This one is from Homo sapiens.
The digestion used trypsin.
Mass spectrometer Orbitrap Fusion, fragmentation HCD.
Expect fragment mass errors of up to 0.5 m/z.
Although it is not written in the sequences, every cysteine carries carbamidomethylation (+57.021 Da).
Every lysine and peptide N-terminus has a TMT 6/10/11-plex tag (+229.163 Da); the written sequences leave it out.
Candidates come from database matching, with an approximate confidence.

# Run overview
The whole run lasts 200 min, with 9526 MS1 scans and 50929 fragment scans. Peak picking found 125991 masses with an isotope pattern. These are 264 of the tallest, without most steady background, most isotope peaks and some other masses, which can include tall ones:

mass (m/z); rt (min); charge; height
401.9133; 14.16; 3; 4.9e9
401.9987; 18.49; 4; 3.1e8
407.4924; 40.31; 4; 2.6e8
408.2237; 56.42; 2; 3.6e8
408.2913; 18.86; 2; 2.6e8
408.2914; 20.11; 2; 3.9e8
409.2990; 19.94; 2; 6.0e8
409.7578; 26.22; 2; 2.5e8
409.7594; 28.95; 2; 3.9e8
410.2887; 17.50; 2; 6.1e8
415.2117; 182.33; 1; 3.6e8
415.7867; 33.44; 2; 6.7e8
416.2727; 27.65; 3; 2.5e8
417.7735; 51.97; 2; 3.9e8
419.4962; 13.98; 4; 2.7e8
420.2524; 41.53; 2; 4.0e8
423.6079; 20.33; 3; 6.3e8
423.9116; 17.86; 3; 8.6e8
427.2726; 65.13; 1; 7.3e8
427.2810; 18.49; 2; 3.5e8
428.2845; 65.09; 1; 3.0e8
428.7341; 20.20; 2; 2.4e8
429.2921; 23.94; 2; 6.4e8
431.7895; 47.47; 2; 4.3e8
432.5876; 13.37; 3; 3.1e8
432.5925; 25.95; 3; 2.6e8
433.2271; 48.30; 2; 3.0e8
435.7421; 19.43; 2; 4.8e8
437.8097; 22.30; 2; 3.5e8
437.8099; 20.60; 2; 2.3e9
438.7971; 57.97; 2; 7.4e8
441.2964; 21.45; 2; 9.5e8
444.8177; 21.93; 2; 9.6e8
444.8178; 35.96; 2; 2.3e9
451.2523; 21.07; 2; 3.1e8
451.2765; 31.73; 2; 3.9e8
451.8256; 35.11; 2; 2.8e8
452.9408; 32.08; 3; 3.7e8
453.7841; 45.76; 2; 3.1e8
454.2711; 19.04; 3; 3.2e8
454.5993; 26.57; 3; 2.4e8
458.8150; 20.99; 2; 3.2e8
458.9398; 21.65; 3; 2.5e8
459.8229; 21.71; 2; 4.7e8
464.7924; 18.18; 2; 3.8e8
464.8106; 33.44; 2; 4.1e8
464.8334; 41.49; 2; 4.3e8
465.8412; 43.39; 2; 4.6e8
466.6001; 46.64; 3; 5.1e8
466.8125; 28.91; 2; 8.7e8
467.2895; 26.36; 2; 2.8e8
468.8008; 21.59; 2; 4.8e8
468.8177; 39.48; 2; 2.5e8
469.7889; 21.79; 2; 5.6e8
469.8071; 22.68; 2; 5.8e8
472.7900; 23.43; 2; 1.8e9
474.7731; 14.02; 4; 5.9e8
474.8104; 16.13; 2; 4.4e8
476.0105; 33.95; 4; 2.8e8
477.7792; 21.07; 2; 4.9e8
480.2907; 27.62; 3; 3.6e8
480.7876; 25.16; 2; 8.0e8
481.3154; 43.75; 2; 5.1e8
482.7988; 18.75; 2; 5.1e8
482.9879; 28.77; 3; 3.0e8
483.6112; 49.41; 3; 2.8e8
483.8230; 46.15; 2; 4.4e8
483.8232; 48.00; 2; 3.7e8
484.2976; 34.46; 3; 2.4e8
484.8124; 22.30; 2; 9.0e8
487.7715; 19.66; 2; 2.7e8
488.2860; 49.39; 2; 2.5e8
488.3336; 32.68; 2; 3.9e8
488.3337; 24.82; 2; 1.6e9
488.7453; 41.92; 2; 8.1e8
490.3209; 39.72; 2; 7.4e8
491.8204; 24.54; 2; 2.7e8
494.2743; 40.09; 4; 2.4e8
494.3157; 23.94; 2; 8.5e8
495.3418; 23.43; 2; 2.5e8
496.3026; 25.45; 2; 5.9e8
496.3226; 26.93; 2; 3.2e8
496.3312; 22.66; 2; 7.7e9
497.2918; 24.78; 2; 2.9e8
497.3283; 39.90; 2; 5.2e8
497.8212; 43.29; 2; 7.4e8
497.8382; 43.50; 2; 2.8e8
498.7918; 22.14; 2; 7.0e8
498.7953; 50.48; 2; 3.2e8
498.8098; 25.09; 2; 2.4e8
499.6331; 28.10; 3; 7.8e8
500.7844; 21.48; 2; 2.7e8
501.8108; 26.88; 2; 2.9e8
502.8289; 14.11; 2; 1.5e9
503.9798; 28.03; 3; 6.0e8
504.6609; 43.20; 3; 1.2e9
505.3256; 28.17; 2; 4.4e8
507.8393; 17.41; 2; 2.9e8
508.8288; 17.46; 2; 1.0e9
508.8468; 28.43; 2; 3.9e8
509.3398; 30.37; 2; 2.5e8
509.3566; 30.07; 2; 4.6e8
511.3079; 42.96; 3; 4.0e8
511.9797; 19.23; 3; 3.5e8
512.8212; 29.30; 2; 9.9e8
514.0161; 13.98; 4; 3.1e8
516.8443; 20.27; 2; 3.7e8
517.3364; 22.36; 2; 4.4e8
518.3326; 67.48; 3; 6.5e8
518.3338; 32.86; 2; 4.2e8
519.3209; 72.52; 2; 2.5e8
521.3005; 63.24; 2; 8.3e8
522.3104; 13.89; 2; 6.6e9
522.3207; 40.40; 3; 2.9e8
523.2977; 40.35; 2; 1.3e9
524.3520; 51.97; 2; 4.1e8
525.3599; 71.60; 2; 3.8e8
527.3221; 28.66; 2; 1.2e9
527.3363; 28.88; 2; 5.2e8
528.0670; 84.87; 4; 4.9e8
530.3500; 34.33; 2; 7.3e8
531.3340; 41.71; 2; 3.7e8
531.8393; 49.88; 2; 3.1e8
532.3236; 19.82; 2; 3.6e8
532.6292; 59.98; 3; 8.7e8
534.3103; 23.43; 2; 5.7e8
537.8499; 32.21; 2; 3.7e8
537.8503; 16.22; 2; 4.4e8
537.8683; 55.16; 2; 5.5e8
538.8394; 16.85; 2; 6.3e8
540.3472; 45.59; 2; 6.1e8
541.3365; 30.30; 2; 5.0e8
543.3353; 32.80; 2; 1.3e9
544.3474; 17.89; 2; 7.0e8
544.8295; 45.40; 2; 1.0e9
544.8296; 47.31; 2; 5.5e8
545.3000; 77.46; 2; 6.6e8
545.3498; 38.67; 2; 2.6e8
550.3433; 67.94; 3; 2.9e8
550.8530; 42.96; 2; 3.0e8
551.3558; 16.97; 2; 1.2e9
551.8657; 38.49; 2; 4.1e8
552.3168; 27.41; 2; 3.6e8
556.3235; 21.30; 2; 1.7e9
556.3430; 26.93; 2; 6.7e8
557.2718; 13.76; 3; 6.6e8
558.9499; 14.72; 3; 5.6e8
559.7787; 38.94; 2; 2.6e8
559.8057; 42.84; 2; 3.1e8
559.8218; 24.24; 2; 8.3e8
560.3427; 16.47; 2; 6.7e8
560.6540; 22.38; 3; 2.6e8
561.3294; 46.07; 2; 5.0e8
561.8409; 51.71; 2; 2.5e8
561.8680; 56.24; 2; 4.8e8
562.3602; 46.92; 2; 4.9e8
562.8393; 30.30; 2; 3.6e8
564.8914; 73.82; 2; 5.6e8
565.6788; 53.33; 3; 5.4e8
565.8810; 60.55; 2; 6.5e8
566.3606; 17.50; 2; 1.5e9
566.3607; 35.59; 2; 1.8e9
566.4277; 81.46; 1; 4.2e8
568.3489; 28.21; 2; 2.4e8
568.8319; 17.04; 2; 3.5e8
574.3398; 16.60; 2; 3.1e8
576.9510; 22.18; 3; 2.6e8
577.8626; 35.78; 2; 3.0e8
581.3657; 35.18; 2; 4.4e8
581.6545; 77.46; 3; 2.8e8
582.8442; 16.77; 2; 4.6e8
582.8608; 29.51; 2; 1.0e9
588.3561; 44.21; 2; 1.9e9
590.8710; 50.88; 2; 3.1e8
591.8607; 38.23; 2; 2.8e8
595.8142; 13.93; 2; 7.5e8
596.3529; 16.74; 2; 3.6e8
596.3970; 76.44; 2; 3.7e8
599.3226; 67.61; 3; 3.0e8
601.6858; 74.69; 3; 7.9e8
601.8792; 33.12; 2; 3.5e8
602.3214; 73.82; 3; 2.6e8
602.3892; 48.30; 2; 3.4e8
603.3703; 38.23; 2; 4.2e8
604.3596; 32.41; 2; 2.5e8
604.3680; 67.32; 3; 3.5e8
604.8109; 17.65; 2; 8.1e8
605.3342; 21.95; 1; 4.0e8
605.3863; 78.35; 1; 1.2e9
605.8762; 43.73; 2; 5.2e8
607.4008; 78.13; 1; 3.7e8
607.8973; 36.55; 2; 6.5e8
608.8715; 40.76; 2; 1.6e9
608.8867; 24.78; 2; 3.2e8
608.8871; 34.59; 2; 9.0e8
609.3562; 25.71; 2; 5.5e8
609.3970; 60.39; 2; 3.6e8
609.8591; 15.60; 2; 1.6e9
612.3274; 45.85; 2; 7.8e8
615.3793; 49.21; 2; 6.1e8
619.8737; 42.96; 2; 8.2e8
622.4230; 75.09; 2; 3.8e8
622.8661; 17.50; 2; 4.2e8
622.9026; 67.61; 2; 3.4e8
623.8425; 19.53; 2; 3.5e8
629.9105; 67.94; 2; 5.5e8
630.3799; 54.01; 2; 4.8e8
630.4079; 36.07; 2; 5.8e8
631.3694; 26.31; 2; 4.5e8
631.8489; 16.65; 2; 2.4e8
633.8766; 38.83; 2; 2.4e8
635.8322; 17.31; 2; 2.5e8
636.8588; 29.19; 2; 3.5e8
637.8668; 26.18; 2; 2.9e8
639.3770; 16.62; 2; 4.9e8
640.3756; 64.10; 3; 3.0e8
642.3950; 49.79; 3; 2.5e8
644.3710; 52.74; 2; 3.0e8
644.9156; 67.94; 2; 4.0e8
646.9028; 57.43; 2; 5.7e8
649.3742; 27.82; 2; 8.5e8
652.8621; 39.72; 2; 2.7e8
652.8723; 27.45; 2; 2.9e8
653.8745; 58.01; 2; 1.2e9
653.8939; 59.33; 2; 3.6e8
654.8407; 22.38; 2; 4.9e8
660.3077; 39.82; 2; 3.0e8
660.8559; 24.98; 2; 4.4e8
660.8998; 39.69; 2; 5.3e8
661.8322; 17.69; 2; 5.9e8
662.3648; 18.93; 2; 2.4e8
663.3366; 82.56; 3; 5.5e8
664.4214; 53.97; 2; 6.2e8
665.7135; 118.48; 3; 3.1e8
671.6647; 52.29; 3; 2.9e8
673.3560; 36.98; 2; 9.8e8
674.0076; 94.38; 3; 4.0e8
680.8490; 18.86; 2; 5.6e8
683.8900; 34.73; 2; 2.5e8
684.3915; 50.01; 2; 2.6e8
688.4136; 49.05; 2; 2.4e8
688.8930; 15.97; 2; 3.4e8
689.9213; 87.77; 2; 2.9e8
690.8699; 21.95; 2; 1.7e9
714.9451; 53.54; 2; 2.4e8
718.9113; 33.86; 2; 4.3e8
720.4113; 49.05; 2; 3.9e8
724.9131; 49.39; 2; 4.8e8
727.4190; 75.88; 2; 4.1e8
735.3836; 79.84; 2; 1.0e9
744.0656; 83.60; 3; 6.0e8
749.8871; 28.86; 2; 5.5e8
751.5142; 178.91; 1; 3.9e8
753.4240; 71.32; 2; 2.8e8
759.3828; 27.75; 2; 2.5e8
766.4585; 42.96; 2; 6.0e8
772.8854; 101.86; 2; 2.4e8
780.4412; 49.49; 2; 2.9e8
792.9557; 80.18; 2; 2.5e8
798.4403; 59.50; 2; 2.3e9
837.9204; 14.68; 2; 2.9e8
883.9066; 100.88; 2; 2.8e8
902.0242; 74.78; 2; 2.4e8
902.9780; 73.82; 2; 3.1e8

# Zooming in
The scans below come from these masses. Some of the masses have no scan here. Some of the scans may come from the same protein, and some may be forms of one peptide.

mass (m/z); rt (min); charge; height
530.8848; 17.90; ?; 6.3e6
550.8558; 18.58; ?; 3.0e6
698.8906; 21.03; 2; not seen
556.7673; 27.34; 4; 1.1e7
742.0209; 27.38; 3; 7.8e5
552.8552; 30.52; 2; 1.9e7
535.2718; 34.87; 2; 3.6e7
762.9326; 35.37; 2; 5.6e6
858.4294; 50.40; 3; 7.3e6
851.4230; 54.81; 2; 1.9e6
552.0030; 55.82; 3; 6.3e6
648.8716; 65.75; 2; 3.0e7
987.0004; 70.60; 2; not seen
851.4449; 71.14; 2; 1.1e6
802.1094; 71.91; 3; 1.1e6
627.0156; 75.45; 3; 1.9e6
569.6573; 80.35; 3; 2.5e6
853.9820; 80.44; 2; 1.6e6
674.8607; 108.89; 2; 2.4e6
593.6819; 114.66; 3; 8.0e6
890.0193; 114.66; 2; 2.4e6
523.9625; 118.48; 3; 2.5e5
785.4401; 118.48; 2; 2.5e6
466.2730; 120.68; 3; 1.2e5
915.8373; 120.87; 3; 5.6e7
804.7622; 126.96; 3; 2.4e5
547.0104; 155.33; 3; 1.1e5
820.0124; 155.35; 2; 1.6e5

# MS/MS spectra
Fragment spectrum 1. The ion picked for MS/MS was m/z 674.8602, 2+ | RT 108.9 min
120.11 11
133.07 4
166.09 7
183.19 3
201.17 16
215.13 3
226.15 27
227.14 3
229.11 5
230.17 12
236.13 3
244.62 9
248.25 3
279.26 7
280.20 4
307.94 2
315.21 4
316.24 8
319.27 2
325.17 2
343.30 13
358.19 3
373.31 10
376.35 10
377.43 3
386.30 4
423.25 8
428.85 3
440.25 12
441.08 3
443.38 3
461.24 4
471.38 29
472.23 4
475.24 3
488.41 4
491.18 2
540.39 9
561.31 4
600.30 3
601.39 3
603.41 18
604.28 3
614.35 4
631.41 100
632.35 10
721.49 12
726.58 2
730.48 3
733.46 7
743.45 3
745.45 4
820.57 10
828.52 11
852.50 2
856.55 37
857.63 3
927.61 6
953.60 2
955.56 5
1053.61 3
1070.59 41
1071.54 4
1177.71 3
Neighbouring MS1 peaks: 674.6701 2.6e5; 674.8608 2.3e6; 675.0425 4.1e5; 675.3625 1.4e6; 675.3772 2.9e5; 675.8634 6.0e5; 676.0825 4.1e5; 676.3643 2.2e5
Fragment ions:
166.09 y1
279.26 y2
343.30 b1
471.38 b2
631.41 b3
856.55 b5
955.56 b6
1070.59 b7
475.24 y4-18
614.35 b3-17
1053.61 b7-17
443.38 a2
603.41 a3
828.52 a5
927.61 a6
120.11 Imm-F
472.23 b2+i
632.35 b3+i
857.63 b5+i
1071.54 b7+i
Suggested sequence: LQCPQVDLF
How sure: confident, 99%
Protein: Aflatoxin B1 aldehyde reductase member 2 (AKR7A2, O43488)

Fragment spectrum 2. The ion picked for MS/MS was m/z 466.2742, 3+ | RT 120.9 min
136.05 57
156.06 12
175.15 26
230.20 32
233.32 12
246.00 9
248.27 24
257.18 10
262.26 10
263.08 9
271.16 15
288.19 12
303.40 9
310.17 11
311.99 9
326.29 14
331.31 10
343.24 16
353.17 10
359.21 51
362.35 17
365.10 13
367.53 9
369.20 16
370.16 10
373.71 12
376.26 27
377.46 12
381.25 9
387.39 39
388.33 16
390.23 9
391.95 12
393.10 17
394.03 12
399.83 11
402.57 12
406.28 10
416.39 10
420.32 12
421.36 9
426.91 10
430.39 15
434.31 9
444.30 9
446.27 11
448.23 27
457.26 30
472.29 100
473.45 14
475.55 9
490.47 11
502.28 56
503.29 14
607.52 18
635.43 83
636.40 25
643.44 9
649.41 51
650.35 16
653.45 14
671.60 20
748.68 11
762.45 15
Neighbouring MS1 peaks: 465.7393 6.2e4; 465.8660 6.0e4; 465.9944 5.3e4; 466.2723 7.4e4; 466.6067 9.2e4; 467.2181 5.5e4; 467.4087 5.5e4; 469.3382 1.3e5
Fragment ions:
175.15 y1
288.19 y2
387.39 y3
502.28 y4
649.41 y5
762.45 y6
359.21 b1
472.29 b2
635.43 b3
448.23 b5^2
271.16 y2-17
444.30 a2
136.05 Imm-Y
473.45 b2+i
503.29 y4+i
636.40 b3+i
650.35 y5+i
Suggested sequence: ELYLFDVLR
How sure: confident, 99%
Protein: Asparagine synthetase [glutamine-hydrolyzing] (ASNS, P08243)

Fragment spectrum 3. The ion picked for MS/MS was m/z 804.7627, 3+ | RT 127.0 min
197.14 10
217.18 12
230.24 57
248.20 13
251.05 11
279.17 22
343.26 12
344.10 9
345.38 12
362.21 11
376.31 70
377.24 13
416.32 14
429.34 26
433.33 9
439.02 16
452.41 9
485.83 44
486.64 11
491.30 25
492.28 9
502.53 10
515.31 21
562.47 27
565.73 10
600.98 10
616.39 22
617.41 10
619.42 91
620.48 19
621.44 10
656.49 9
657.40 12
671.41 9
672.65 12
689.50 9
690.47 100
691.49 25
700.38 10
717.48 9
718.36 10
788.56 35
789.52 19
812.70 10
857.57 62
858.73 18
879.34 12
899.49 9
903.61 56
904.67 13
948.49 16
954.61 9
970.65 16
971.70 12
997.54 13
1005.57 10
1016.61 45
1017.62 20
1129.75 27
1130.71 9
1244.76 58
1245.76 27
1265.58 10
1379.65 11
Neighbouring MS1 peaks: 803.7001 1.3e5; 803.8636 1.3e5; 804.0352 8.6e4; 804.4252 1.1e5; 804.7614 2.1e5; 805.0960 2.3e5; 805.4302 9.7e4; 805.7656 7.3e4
Fragment ions:
376.31 y1
491.30 y2
562.47 y3
619.42 y4
690.47 y5
789.52 y6
1005.57 y8
416.32 b1
515.31 b2
616.39 b3
717.48 b4
788.56 b5
903.61 b6
1016.61 b7
1129.75 b8
1244.76 b9
812.70 b12^2
689.50 a4
377.24 y1+i
492.28 y2+i
617.41 b3+i
620.48 y4+i
691.49 y5+i
904.67 b6+i
1017.62 b7+i
1130.71 b8+i
1245.76 b9+i
Suggested sequence: WVTTAS[Formyl]LLDYDTVAGADK
How sure: fairly confident, 90%
Protein: Splicing factor 3B subunit 3 (SF3B3, Q15393)

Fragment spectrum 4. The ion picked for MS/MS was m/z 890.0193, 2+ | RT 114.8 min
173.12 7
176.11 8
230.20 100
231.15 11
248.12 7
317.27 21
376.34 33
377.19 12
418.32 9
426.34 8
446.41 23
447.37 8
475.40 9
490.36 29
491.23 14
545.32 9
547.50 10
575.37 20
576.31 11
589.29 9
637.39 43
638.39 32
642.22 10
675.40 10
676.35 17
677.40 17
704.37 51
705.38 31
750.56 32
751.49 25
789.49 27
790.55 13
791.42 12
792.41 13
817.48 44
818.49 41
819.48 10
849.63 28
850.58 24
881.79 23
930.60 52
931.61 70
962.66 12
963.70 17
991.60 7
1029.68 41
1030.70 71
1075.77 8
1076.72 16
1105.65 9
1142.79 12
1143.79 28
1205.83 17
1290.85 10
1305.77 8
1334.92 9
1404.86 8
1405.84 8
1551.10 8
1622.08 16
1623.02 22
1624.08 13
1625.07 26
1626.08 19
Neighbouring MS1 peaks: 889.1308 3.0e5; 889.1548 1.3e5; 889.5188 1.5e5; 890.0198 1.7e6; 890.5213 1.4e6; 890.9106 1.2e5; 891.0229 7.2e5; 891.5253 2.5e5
Fragment ions:
376.34 y1
490.36 y2
637.39 y3
750.56 y4
849.63 y5
962.66 y6
1075.77 y7
317.27 b1
446.41 b2
575.37 b3
704.37 b4
817.48 b5
930.60 b6
1029.68 b7
1142.79 b8
418.32 a2
547.50 a3
676.35 a4
789.49 a5
377.19 y1+i
447.37 b2+i
705.38 b4+i
Suggested sequence: SEEELLVIFNK
How sure: confident, 99%
Protein: Cell growth-regulating nucleolar protein (LYAR, Q9NX58)

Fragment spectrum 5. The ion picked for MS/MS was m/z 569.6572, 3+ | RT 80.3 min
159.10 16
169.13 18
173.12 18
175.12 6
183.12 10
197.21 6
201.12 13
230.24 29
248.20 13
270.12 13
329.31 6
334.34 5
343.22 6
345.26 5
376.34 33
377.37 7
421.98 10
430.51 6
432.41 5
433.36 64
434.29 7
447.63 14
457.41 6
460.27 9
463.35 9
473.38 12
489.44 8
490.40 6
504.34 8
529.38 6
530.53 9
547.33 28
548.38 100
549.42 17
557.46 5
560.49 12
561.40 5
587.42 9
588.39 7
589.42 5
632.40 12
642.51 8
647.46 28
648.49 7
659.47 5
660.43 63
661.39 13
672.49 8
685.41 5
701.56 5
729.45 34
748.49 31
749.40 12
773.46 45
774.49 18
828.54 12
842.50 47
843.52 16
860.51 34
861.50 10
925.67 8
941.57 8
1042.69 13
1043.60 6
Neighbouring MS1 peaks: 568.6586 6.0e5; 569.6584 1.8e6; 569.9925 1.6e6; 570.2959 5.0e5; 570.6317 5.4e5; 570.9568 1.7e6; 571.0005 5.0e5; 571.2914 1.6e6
Fragment ions:
376.34 y1
433.36 y2
548.38 y3
647.46 y4
748.49 y5
345.26 b1
173.12 b1^2
460.27 b2
547.33 b3
660.43 b4
773.46 b5
860.51 b6
529.38 b3-18
842.50 b6-18
421.98 b6-18^2
941.57 b7-18
432.41 a2
632.40 a4
377.37 y1+i
434.29 y2+i
549.42 y3+i
648.49 y4+i
661.39 b4+i
749.40 y5+i
774.49 b5+i
843.52 b6-18+i
861.50 b6+i
Suggested sequence: DDSILSVTVDGK
How sure: confident, 99%
Protein: Cleavage and polyadenylation specificity factor subunit 3 (CPSF3, Q9UKF6)

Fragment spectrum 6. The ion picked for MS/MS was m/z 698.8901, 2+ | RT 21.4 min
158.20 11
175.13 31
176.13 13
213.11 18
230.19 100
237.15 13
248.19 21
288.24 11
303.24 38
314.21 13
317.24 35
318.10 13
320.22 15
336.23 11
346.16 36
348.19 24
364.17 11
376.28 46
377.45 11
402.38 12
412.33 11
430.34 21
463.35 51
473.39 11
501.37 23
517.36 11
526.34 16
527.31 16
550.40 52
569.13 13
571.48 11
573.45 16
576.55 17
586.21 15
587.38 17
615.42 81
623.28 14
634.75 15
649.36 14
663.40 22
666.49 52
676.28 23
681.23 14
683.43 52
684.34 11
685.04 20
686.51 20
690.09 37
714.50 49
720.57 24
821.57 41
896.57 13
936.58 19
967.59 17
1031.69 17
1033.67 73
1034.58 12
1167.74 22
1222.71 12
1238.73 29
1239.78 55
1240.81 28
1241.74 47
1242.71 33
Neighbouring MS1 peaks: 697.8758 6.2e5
Fragment ions:
175.13 y1
303.24 y2
586.21 y5
683.43 y6
896.57 y8
967.59 y9
317.24 b1
430.34 b2
501.37 b3
615.42 b4
714.50 b5
1222.71 b10
158.20 y1-17
412.33 b2-18
402.38 a2
473.39 a3
587.38 a4
686.51 a5
690.09 p-18^2
684.34 y6+i
Suggested sequence: SLANVPPGEQR
How sure: confident, 99%
Protein: Splicing factor 3B subunit 3 (SF3B3, Q15393)

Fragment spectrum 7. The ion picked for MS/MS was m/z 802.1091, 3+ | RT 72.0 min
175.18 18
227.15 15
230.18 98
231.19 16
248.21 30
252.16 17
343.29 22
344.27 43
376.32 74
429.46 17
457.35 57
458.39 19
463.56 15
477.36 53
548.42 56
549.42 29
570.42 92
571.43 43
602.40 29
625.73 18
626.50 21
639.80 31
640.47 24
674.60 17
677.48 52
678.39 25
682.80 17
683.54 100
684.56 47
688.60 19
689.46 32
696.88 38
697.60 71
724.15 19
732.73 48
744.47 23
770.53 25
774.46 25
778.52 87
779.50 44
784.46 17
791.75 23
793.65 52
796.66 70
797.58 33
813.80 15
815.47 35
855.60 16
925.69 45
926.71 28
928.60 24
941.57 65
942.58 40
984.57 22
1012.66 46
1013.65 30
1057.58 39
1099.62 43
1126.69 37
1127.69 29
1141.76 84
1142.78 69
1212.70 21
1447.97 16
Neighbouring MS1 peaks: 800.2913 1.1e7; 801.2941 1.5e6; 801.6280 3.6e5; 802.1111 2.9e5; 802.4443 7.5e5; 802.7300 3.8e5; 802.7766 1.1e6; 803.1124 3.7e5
Fragment ions:
376.32 y1
477.36 y2
548.42 y3
677.48 y4
778.52 y5
941.57 y6
1012.66 y7
1126.69 y8
344.27 b1
457.35 b2
570.42 b3
683.54 b4
796.66 b5
925.69 b6
463.56 b6^2
1141.76 b8
639.80 b9^2
696.88 b10^2
732.73 b11^2
855.60 b13-18^2
429.46 a2
458.39 b2+i
678.39 y4+i
684.56 b4+i
779.50 y5+i
797.58 b5+i
926.71 b6+i
942.58 y6+i
1013.65 y7+i
1127.69 y8+i
1142.78 b8+i
Suggested sequence: NLIIIETDHNAYTEATK
How sure: confident, 99%
Protein: Splicing factor 3B subunit 3 (SF3B3, Q15393)

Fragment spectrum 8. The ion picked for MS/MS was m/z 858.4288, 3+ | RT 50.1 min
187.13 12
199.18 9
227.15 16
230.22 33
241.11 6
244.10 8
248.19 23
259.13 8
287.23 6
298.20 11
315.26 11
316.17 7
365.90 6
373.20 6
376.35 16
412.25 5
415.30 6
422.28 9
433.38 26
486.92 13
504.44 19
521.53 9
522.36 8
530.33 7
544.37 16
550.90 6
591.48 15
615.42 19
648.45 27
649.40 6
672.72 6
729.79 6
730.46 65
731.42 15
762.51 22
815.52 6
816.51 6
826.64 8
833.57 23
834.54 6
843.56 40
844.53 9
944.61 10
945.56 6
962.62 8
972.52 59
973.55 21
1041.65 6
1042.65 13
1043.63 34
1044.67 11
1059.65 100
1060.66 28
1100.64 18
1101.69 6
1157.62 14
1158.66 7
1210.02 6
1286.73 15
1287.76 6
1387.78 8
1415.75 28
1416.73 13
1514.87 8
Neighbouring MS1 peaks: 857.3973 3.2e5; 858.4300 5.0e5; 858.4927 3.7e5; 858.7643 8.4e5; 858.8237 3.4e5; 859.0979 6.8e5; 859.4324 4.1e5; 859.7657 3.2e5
Fragment ions:
376.35 y1
433.38 y2
504.44 y3
591.48 y4
648.45 y5
762.51 y6
833.57 y7
962.62 y8
1059.65 y9
530.33 y9^2
287.23 b1
415.30 b2
544.37 b3
615.42 b4
730.46 b5
365.90 b5^2
843.56 b6
422.28 b6^2
972.52 b7
486.92 b7^2
1043.63 b8
1100.64 b9
550.90 b9^2
1157.62 b10
1286.73 b11
1415.75 b12
1514.87 b13
1041.65 y9-18
1042.65 y9-17
826.64 b6-17
944.61 y8-18 or a7
649.40 y5+i
731.42 b5+i
834.54 y7+i
844.53 b6+i
973.55 b7+i
1044.67 b8+i
1060.66 y9+i
1101.69 b9+i
Suggested sequence: GQEADLEAGGEEVPEANGSAGK
How sure: confident, 99%
Protein: Cell growth-regulating nucleolar protein (LYAR, Q9NX58)

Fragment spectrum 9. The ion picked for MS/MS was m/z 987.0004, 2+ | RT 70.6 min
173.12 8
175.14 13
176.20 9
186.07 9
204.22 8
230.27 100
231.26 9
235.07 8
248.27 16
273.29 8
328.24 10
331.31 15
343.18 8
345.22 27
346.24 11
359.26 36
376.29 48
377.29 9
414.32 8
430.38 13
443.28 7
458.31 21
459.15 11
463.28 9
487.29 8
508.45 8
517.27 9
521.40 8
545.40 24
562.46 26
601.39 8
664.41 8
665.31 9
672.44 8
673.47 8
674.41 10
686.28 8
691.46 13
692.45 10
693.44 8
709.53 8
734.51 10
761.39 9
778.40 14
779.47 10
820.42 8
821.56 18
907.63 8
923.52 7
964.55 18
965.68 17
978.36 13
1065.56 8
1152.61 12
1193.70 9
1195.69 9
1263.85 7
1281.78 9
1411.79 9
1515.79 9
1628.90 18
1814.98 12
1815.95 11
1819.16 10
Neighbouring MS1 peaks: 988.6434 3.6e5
Fragment ions:
376.29 y1
562.46 y2
691.46 y3
778.40 y4
907.63 y5
964.55 y6
1065.56 y7
1152.61 y8
1281.78 y9
1515.79 y11
359.26 b1
458.31 b2
545.40 b3
692.45 b4
821.56 b5
1195.69 b9
761.39 y4-17
1263.85 y9-18
331.31 a1
430.38 a2
517.27 a3
664.41 a4
674.41 b4-18 or y3-17
1411.79 b11 or y10-17
978.36 p-18^2
377.29 y1+i
Suggested sequence: EVSFQ[Deamidated]STGESEWK
How sure: confident, 98%
Protein: Complement component 1 Q subcomponent-binding protein, mitochondrial (C1QBP, Q07021)

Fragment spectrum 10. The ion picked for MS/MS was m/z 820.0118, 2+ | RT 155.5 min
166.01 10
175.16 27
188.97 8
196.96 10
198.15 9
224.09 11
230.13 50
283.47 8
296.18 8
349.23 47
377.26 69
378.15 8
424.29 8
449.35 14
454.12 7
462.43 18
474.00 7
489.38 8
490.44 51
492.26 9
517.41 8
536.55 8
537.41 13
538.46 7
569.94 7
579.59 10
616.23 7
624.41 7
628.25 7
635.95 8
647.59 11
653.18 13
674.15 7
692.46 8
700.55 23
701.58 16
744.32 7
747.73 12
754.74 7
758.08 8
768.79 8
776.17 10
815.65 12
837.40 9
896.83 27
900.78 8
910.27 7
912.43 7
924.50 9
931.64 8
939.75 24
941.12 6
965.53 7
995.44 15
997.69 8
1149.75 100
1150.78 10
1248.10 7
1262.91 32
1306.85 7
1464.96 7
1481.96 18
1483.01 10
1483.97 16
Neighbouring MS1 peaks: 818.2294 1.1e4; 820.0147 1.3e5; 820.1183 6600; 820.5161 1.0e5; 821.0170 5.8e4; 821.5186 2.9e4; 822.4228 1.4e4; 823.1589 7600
Fragment ions:
175.16 y1
939.75 y8
1149.75 y10
1262.91 y11
377.26 b1
490.44 b2
700.55 b4
1464.96 b11
349.23 a1
462.43 a2
378.15 b1+i
1150.78 y10+i
Suggested sequence: FLPLPVVQLLDR
How sure: confident, 98%
Protein: All-trans-retinol 13,14-reductase (RETSAT, Q6NUM9)

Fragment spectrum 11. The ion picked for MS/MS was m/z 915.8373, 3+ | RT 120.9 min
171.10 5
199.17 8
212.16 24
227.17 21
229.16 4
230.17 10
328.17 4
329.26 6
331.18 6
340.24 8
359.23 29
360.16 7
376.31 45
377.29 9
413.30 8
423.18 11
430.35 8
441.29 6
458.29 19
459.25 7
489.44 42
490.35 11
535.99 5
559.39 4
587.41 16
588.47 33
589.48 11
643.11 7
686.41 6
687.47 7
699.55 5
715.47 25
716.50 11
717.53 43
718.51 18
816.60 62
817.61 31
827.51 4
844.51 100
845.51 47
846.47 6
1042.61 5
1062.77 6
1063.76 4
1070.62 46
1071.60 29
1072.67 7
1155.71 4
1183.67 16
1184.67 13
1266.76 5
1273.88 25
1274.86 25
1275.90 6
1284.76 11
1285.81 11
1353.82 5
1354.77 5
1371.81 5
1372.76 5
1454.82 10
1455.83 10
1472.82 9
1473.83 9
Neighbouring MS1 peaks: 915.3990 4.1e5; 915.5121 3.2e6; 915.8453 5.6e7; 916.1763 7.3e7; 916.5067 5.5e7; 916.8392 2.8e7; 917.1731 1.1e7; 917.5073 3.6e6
Fragment ions:
376.31 y1
489.44 y2
588.47 y3
717.53 y4
816.60 y5
1062.77 y7
1273.88 y9
329.26 b1
458.29 b2
587.41 b3
715.47 b4
844.51 b5
1070.62 b7
1183.67 b8
1284.76 b9
1371.81 b10
686.41 b10^2
1472.82 b11
699.55 y4-18
827.51 b5-17
1266.76 b9-18
1353.82 b10-18
1454.82 b11-18
430.35 a2
559.39 a3
687.47 a4
1042.61 a7
1155.71 a8
359.23 y1-17 or y4^2
377.29 y1+i
459.25 b2+i
490.35 y2+i
589.48 y3+i
716.50 b4+i
718.51 y4+i
817.61 y5+i
845.51 b5+i
1063.76 y7+i
1071.60 b7+i
1184.67 b8+i
1274.86 y9+i
1285.81 b9+i
1372.76 b10+i
1473.83 b11+i
Suggested sequence: VEEQEPELTSTPNFVVEVIK
How sure: confident, 99%
Protein: Complement component 1 Q subcomponent-binding protein, mitochondrial (C1QBP, Q07021)

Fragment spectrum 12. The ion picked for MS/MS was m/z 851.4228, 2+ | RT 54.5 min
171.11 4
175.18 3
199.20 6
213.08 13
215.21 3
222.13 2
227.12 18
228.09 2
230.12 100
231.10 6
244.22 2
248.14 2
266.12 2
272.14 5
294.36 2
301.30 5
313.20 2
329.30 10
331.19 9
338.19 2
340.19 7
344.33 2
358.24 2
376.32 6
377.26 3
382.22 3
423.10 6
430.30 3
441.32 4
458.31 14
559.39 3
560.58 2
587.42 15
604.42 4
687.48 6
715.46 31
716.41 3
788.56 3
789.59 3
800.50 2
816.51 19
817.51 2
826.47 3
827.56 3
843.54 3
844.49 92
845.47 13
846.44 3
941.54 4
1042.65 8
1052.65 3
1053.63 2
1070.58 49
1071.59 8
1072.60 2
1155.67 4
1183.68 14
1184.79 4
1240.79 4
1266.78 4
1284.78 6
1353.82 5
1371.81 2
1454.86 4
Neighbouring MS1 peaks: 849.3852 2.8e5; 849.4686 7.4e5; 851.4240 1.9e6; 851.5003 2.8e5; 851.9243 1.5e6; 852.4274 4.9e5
Compared with scan 11, this peptide measures about 1043.66 Da lighter. Recurring here: scan 11's b2, b3, b4, b5, b7, b8, b9 and b10. Moved by the same mass: that scan's y9 to 230.12 (y2 here).
Fragment ions:
230.12 y2
331.19 y3
329.30 b1
458.31 b2
587.42 b3
715.46 b4
844.49 b5
941.54 b6
1070.58 b7
1183.68 b8
1284.78 b9
1371.81 b10
213.08 y2-17
313.20 y3-18
441.32 b2-17
826.47 b5-18
827.56 b5-17
1052.65 b7-18
1266.78 b9-18
1353.82 b10-18
1454.86 b11-18
301.30 a1
430.30 a2
559.39 a3
687.48 a4
816.51 a5
1042.65 a7
1155.67 a8
716.41 b4+i
845.47 b5+i
1071.59 b7+i
1184.79 b8+i
Suggested sequence: VEEQEPELTSTPN
How sure: confident, 99%
Protein: Complement component 1 Q subcomponent-binding protein, mitochondrial (C1QBP, Q07021)

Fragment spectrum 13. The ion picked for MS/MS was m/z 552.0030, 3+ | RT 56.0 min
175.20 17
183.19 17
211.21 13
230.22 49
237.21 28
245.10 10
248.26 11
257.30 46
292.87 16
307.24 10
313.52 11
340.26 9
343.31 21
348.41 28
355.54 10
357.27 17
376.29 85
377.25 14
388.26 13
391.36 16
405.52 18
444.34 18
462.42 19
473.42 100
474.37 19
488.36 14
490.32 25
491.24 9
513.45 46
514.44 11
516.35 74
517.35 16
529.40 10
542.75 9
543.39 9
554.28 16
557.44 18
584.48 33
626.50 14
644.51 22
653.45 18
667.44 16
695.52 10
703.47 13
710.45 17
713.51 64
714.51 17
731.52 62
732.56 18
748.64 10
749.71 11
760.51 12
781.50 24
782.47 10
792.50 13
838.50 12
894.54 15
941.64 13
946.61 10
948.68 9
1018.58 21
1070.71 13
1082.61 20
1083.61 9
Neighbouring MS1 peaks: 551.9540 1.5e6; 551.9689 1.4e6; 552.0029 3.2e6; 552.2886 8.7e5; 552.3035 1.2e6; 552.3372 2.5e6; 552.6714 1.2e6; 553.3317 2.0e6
Fragment ions:
376.29 y1
513.45 y2
257.30 y2^2
584.48 y3
292.87 y3^2
713.51 y4
343.31 b1
444.34 b2
557.44 b3
644.51 b4
731.52 b5
941.64 b7
1070.71 b8
626.50 b4-18
529.40 a3
357.27 y4^2 or b5-18^2
462.42 y6^2 or b7-18^2
377.25 y1+i
514.44 y2+i
714.51 y4+i
732.56 b5+i
Suggested sequence: LTISSPLEAHK
How sure: confident, 99%
Protein: Splicing factor 3B subunit 3 (SF3B3, Q15393)

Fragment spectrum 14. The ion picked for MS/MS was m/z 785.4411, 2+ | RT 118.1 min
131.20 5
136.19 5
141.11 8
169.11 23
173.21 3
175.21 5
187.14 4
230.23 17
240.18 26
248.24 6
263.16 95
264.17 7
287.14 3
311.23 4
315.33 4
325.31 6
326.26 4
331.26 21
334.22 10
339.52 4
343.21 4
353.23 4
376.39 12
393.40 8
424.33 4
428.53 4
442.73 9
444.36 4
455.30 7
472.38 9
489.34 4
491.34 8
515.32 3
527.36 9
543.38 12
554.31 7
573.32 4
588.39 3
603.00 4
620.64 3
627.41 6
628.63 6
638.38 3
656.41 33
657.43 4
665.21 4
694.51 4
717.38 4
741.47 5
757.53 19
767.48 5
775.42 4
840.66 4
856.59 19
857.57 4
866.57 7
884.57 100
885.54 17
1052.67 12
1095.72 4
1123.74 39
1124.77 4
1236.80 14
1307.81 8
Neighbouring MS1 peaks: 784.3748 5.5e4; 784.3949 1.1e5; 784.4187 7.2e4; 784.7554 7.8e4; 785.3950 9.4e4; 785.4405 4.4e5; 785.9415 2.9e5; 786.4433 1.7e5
Fragment ions:
263.16 y2
334.22 y3
331.26 b1
527.36 b3
656.41 b4
884.57 b6
1052.67 b8
1123.74 b9
1236.80 b10
1307.81 b11
638.38 b4-18
866.57 b6-18
757.53 a5
856.59 a6
1095.72 a9
657.43 b4+i
885.54 b6+i
Suggested sequence: TPVEEVPAAIAPF
How sure: confident, 99%
Protein: Splicing factor 3B subunit 3 (SF3B3, Q15393)

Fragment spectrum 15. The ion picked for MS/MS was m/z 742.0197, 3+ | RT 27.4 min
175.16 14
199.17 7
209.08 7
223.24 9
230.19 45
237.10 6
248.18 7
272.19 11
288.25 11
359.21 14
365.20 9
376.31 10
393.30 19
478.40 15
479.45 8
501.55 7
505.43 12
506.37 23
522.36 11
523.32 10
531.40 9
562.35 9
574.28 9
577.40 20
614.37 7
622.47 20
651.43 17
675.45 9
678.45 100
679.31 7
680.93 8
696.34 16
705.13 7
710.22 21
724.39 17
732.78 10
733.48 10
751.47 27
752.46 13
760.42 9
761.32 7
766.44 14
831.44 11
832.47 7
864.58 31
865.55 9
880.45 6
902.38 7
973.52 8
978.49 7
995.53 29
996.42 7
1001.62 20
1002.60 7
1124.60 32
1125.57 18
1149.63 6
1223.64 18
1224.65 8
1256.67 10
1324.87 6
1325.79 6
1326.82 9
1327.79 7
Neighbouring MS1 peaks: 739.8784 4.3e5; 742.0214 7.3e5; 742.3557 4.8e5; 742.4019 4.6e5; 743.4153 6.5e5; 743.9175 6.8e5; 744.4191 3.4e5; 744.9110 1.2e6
Fragment ions:
175.16 y1
272.19 y2
523.32 y4
622.47 y5
751.47 y6
376.31 y6^2
864.58 y7
1001.62 y8
501.55 y8^2
359.21 b1
522.36 b2
651.43 b3
766.44 b4
880.45 b5
995.53 b6
1124.60 b7
1223.64 b8
680.93 b9^2
506.37 y4-17
733.48 y6-18
978.49 b6-17
678.45 b15-18^3 or b15-17^3
752.46 y6+i
865.55 y7+i
996.42 b6+i
1002.60 y8+i
1125.57 b7+i
1224.65 b8+i
Suggested sequence: EYEDNDEVHIEVHNPR
How sure: confident, 99%
Protein: Cleavage and polyadenylation specificity factor subunit 3 (CPSF3, Q9UKF6)

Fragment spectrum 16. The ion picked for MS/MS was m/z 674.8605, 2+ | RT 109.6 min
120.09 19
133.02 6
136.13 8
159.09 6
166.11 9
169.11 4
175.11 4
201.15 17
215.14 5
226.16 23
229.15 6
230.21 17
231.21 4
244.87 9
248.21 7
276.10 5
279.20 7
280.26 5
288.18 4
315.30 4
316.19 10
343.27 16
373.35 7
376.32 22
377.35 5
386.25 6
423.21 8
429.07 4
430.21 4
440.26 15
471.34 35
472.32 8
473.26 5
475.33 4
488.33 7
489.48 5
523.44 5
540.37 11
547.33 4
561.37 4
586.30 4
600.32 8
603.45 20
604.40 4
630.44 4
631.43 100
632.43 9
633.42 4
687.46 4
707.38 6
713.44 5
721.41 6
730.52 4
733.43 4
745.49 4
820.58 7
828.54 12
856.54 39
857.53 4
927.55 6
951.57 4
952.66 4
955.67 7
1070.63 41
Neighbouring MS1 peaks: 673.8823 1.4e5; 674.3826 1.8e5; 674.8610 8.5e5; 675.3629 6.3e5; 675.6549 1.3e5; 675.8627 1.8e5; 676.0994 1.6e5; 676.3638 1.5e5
Same precursor as scan 1. The peaks in common include that scan's b1, b2, b3, b5, b6, b7, y1 and y2.
Fragment ions:
166.11 y1
279.20 y2
343.27 b1
471.34 b2
631.43 b3
856.54 b5
955.67 b6
1070.63 b7
376.32 y3-18
475.33 y4-18
315.30 a1
603.45 a3
828.54 a5
927.55 a6
120.09 Imm-F
377.35 y3-18+i
472.32 b2+i
632.43 b3+i
857.53 b5+i
Suggested sequence: LQCPQVDLF
How sure: confident, 99%
Protein: Aflatoxin B1 aldehyde reductase member 2 (AKR7A2, O43488)

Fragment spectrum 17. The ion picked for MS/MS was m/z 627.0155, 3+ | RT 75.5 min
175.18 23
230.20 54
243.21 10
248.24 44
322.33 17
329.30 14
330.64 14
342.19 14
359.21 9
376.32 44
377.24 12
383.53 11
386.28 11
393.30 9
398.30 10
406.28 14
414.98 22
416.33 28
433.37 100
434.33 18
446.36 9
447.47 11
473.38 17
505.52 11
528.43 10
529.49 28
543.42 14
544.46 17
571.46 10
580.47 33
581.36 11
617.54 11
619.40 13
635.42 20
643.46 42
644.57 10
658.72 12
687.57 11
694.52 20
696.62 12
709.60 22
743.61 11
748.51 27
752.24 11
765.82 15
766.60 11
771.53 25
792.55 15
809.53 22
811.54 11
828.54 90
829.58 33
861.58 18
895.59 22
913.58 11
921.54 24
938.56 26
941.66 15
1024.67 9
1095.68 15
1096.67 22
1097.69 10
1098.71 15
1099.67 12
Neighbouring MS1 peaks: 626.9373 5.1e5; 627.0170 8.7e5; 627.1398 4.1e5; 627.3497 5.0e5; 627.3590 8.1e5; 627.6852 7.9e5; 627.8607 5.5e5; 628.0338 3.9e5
Fragment ions:
376.32 y1
433.37 y2
580.47 y3
694.52 y4
809.53 y5
938.56 y6
329.30 b1
416.33 b2
529.49 b3
643.46 b4
771.53 b5
828.54 b6
414.98 b6^2
941.66 b7
921.54 y6-17
398.30 b2-18
743.61 b12-18^2 or a5
377.24 y1+i
434.33 y2+i
581.36 y3+i
644.57 b4+i
829.58 b6+i
Suggested sequence: VSLNQGIEDNFGK
How sure: confident, 99%
Protein: Zinc finger protein 292 (ZNF292, O60281)

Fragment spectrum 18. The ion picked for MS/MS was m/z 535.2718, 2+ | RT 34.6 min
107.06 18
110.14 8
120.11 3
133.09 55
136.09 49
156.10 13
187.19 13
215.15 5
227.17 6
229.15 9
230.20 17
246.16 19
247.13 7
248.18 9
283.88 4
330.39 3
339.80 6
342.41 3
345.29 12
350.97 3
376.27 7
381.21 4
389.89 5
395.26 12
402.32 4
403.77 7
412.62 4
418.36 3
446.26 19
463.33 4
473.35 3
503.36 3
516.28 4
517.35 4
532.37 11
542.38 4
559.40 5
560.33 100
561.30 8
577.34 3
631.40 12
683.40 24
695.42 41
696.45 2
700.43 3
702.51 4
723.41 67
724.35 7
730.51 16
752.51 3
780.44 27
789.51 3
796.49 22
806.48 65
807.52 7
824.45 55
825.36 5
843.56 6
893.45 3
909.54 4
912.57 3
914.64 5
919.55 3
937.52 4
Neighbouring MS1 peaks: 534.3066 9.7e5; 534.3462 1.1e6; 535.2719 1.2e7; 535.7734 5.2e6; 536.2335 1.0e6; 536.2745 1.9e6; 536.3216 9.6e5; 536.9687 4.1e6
Fragment ions:
133.09 y1
246.16 y2
345.29 b1
446.26 b2
560.33 b3
723.41 b4
824.45 b5
937.52 b6
229.15 y2-17
542.38 b3-18
806.48 b5-18
919.55 b6-18
418.36 a2
532.37 a3
695.42 a4
796.49 a5
909.54 a6
136.09 Imm-Y
561.30 b3+i
724.35 b4+i
825.36 b5+i
Suggested sequence: DTNYTLN
How sure: confident, 99%
Protein: Complement component 1 Q subcomponent-binding protein, mitochondrial (C1QBP, Q07021)

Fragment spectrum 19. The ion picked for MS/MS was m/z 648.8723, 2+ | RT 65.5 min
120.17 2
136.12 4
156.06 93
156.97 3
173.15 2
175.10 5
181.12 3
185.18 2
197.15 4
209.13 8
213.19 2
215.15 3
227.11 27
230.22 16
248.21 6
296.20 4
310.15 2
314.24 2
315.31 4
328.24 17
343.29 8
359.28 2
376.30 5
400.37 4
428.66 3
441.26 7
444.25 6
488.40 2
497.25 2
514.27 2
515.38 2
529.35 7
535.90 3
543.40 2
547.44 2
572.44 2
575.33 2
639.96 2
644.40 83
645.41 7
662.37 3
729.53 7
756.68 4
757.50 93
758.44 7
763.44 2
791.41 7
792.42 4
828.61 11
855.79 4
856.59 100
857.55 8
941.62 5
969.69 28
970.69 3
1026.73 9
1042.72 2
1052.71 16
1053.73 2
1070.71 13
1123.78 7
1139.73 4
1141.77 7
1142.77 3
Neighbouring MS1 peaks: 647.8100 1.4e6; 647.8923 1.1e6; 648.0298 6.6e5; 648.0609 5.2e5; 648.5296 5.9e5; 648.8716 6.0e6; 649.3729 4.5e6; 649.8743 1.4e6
Against scan 13, the neutral mass is about 357.26 Da lighter. Recurring here: that scan's b1, b2, b4, b7 and b8. Moved by the same mass: that scan's y2 to 156.06 (y1 here), y3 to 227.11 (y2 here).
Fragment ions:
156.06 y1
227.11 y2
343.29 b1
444.25 b2
644.40 b4
828.61 b6
941.62 b7
1070.71 b8
1141.77 b9
209.13 y2-18
1052.71 b8-18
1123.78 b9-18
315.31 a1
529.35 a3
645.41 b4+i
1053.73 b8-18+i
1142.77 b9+i
Suggested sequence: LTISSPLEAH
How sure: confident, 98%
Protein: Splicing factor 3B subunit 3 (SF3B3, Q15393)

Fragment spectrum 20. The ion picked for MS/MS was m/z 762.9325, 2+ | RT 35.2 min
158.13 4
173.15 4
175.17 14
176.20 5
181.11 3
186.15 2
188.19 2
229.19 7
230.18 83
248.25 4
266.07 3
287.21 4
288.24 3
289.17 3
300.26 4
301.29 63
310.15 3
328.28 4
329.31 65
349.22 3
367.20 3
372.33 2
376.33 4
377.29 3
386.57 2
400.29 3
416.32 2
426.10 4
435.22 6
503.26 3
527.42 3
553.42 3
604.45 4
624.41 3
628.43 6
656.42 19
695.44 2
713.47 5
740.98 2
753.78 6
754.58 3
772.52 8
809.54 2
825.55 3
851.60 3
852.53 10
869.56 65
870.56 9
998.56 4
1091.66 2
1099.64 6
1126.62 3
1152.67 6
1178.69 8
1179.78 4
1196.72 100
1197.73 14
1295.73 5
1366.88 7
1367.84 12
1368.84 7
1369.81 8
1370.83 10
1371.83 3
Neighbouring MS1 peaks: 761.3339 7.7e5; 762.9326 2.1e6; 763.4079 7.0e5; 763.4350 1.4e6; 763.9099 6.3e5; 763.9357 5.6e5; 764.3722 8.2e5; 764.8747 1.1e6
Fragment ions:
175.17 y1
416.32 y4
503.26 y5
604.45 y6
772.52 y8
869.56 y9
998.56 y10
1099.64 y11
1196.72 y12
329.31 b1
527.42 b3
656.42 b4
158.13 y1-17
229.19 y2-17
300.26 y3-17
851.60 y9-18
852.53 y9-17
1178.69 y12-18
1091.66 b9-18
301.29 a1
628.43 a4
870.56 y9+i
1179.78 y12-18+i
1197.73 y12+i
Suggested sequence: VPTEPPATSVAAR
How sure: confident, 99%
Protein: Zinc finger protein 592 (ZNF592, Q92610)

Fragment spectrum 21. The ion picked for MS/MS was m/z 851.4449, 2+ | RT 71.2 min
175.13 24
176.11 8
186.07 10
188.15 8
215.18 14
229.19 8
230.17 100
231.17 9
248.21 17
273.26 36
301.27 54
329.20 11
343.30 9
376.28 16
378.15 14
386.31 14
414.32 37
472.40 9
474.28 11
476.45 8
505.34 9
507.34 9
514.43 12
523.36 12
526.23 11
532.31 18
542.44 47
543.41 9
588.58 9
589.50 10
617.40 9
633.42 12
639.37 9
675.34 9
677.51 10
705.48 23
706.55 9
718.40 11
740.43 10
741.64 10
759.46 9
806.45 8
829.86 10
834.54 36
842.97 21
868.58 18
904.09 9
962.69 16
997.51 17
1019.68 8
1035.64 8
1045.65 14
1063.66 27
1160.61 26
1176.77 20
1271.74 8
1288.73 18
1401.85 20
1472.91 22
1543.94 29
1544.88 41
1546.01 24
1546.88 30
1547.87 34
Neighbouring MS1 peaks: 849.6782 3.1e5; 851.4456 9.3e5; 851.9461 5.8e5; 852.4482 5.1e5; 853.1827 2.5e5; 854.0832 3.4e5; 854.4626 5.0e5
Fragment ions:
175.13 y1
526.23 y4
639.37 y5
740.43 y6
868.58 y7
997.51 y8
1160.61 y9
1288.73 y10
1401.85 y11
301.27 b1
414.32 b2
542.44 b3
705.48 b4
834.54 b5
962.69 b6
1063.66 b7
1176.77 b8
215.18 y2-17
1271.74 y10-17
1045.65 b7-18
273.26 a1
386.31 a2
514.43 a3
677.51 a4
806.45 a5
1035.64 a7
543.41 b3+i
706.55 b4+i
Suggested sequence: ALQYEQTLMYGR
How sure: confident, 99%
Protein: Chloride channel protein 2 (CLCN2, P51788)

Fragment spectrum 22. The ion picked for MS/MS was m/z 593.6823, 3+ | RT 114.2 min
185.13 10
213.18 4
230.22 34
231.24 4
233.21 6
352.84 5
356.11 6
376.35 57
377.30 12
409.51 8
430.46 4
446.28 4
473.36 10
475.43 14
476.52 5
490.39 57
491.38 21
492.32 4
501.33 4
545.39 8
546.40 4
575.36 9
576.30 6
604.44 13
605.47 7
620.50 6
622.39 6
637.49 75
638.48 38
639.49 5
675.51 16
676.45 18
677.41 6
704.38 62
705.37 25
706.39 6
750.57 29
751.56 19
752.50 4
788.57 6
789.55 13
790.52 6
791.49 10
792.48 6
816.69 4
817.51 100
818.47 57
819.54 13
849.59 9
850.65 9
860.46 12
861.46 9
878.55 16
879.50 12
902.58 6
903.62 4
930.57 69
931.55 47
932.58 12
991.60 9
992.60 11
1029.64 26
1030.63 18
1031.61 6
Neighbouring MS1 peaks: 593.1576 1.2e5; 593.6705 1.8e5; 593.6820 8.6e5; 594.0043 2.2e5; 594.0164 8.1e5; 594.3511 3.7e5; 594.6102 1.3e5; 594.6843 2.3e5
The same neutral mass as scan 4, in a different charge state. Shared peaks include that scan's b5, b6, b7, y1, y2, y3, y4 and y5.
Fragment ions:
376.35 y1
490.39 y2
637.49 y3
750.57 y4
849.59 y5
446.28 b2
575.36 b3
704.38 b4
817.51 b5
409.51 b5^2
930.57 b6
1029.64 b7
620.50 y3-17
377.30 y1+i
491.38 y2+i
638.48 y3+i
705.37 b4+i
818.47 b5+i
931.55 b6+i
1030.63 b7+i
Suggested sequence: SEEELLVIFNK
How sure: confident, 99%
Protein: Cell growth-regulating nucleolar protein (LYAR, Q9NX58)

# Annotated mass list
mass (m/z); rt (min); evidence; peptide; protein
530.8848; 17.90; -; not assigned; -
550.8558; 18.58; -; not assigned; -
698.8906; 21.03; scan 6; SLANVPPGEQR; SF3B3
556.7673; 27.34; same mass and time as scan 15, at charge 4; EYEDNDEVHIEVHNPR; CPSF3
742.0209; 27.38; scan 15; EYEDNDEVHIEVHNPR; CPSF3
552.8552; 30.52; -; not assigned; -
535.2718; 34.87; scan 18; DTNYTLN; C1QBP
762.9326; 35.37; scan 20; VPTEPPATSVAAR; ZNF592
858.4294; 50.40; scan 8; GQEADLEAGGEEVPEANGSAGK; LYAR
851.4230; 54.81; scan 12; VEEQEPELTSTPN; C1QBP
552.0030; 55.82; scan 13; LTISSPLEAHK; SF3B3
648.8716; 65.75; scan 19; LTISSPLEAH; SF3B3
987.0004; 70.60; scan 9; EVSFQ[Deamidated]STGESEWK; C1QBP
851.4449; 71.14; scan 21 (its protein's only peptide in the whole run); ALQYEQTLMYGR; CLCN2 (rests on one peptide)
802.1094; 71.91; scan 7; NLIIIETDHNAYTEATK; SF3B3
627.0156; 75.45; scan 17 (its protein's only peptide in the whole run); VSLNQGIEDNFGK; ZNF292 (rests on one peptide)
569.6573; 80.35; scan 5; DDSILSVTVDGK; CPSF3
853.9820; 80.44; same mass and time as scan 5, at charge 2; DDSILSVTVDGK; CPSF3
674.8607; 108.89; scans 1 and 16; LQCPQVDLF; AKR7A2
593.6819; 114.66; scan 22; SEEELLVIFNK; LYAR
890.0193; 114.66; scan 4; SEEELLVIFNK; LYAR
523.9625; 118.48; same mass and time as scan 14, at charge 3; TPVEEVPAAIAPF; SF3B3
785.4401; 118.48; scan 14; TPVEEVPAAIAPF; SF3B3
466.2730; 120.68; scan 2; ELYLFDVLR; ASNS
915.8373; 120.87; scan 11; VEEQEPELTSTPNFVVEVIK; C1QBP
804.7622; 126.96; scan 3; WVTTAS[Formyl]LLDYDTVAGADK; SF3B3
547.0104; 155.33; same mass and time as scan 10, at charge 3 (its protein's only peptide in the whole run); FLPLPVVQLLDR; RETSAT (rests on one peptide)
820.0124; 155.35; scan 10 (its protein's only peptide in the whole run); FLPLPVVQLLDR; RETSAT (rests on one peptide)

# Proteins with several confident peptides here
- Scans 3, 6, 7, 13, 14 and 19: 6 peptides of Splicing factor 3B subunit 3 (SF3B3, Q15393). These scans cover residues 152-162, 591-601, 796-812, 943-955 and 1032-1049 of its 1217 residues.
- Scans 4, 8 and 22: 2 peptides of Cell growth-regulating nucleolar protein (LYAR, Q9NX58). These scans cover residues 226-247 and 350-360 of its 379 residues.
- Scans 5 and 15: 2 peptides of Cleavage and polyadenylation specificity factor subunit 3 (CPSF3, Q9UKF6). These scans cover residues 434-449 and 631-642 of its 684 residues.
- Scans 9, 11, 12 and 18: 4 peptides of Complement component 1 Q subcomponent-binding protein, mitochondrial (C1QBP, Q07021). These scans cover residues 155-174 and 208-227 of its 282 residues.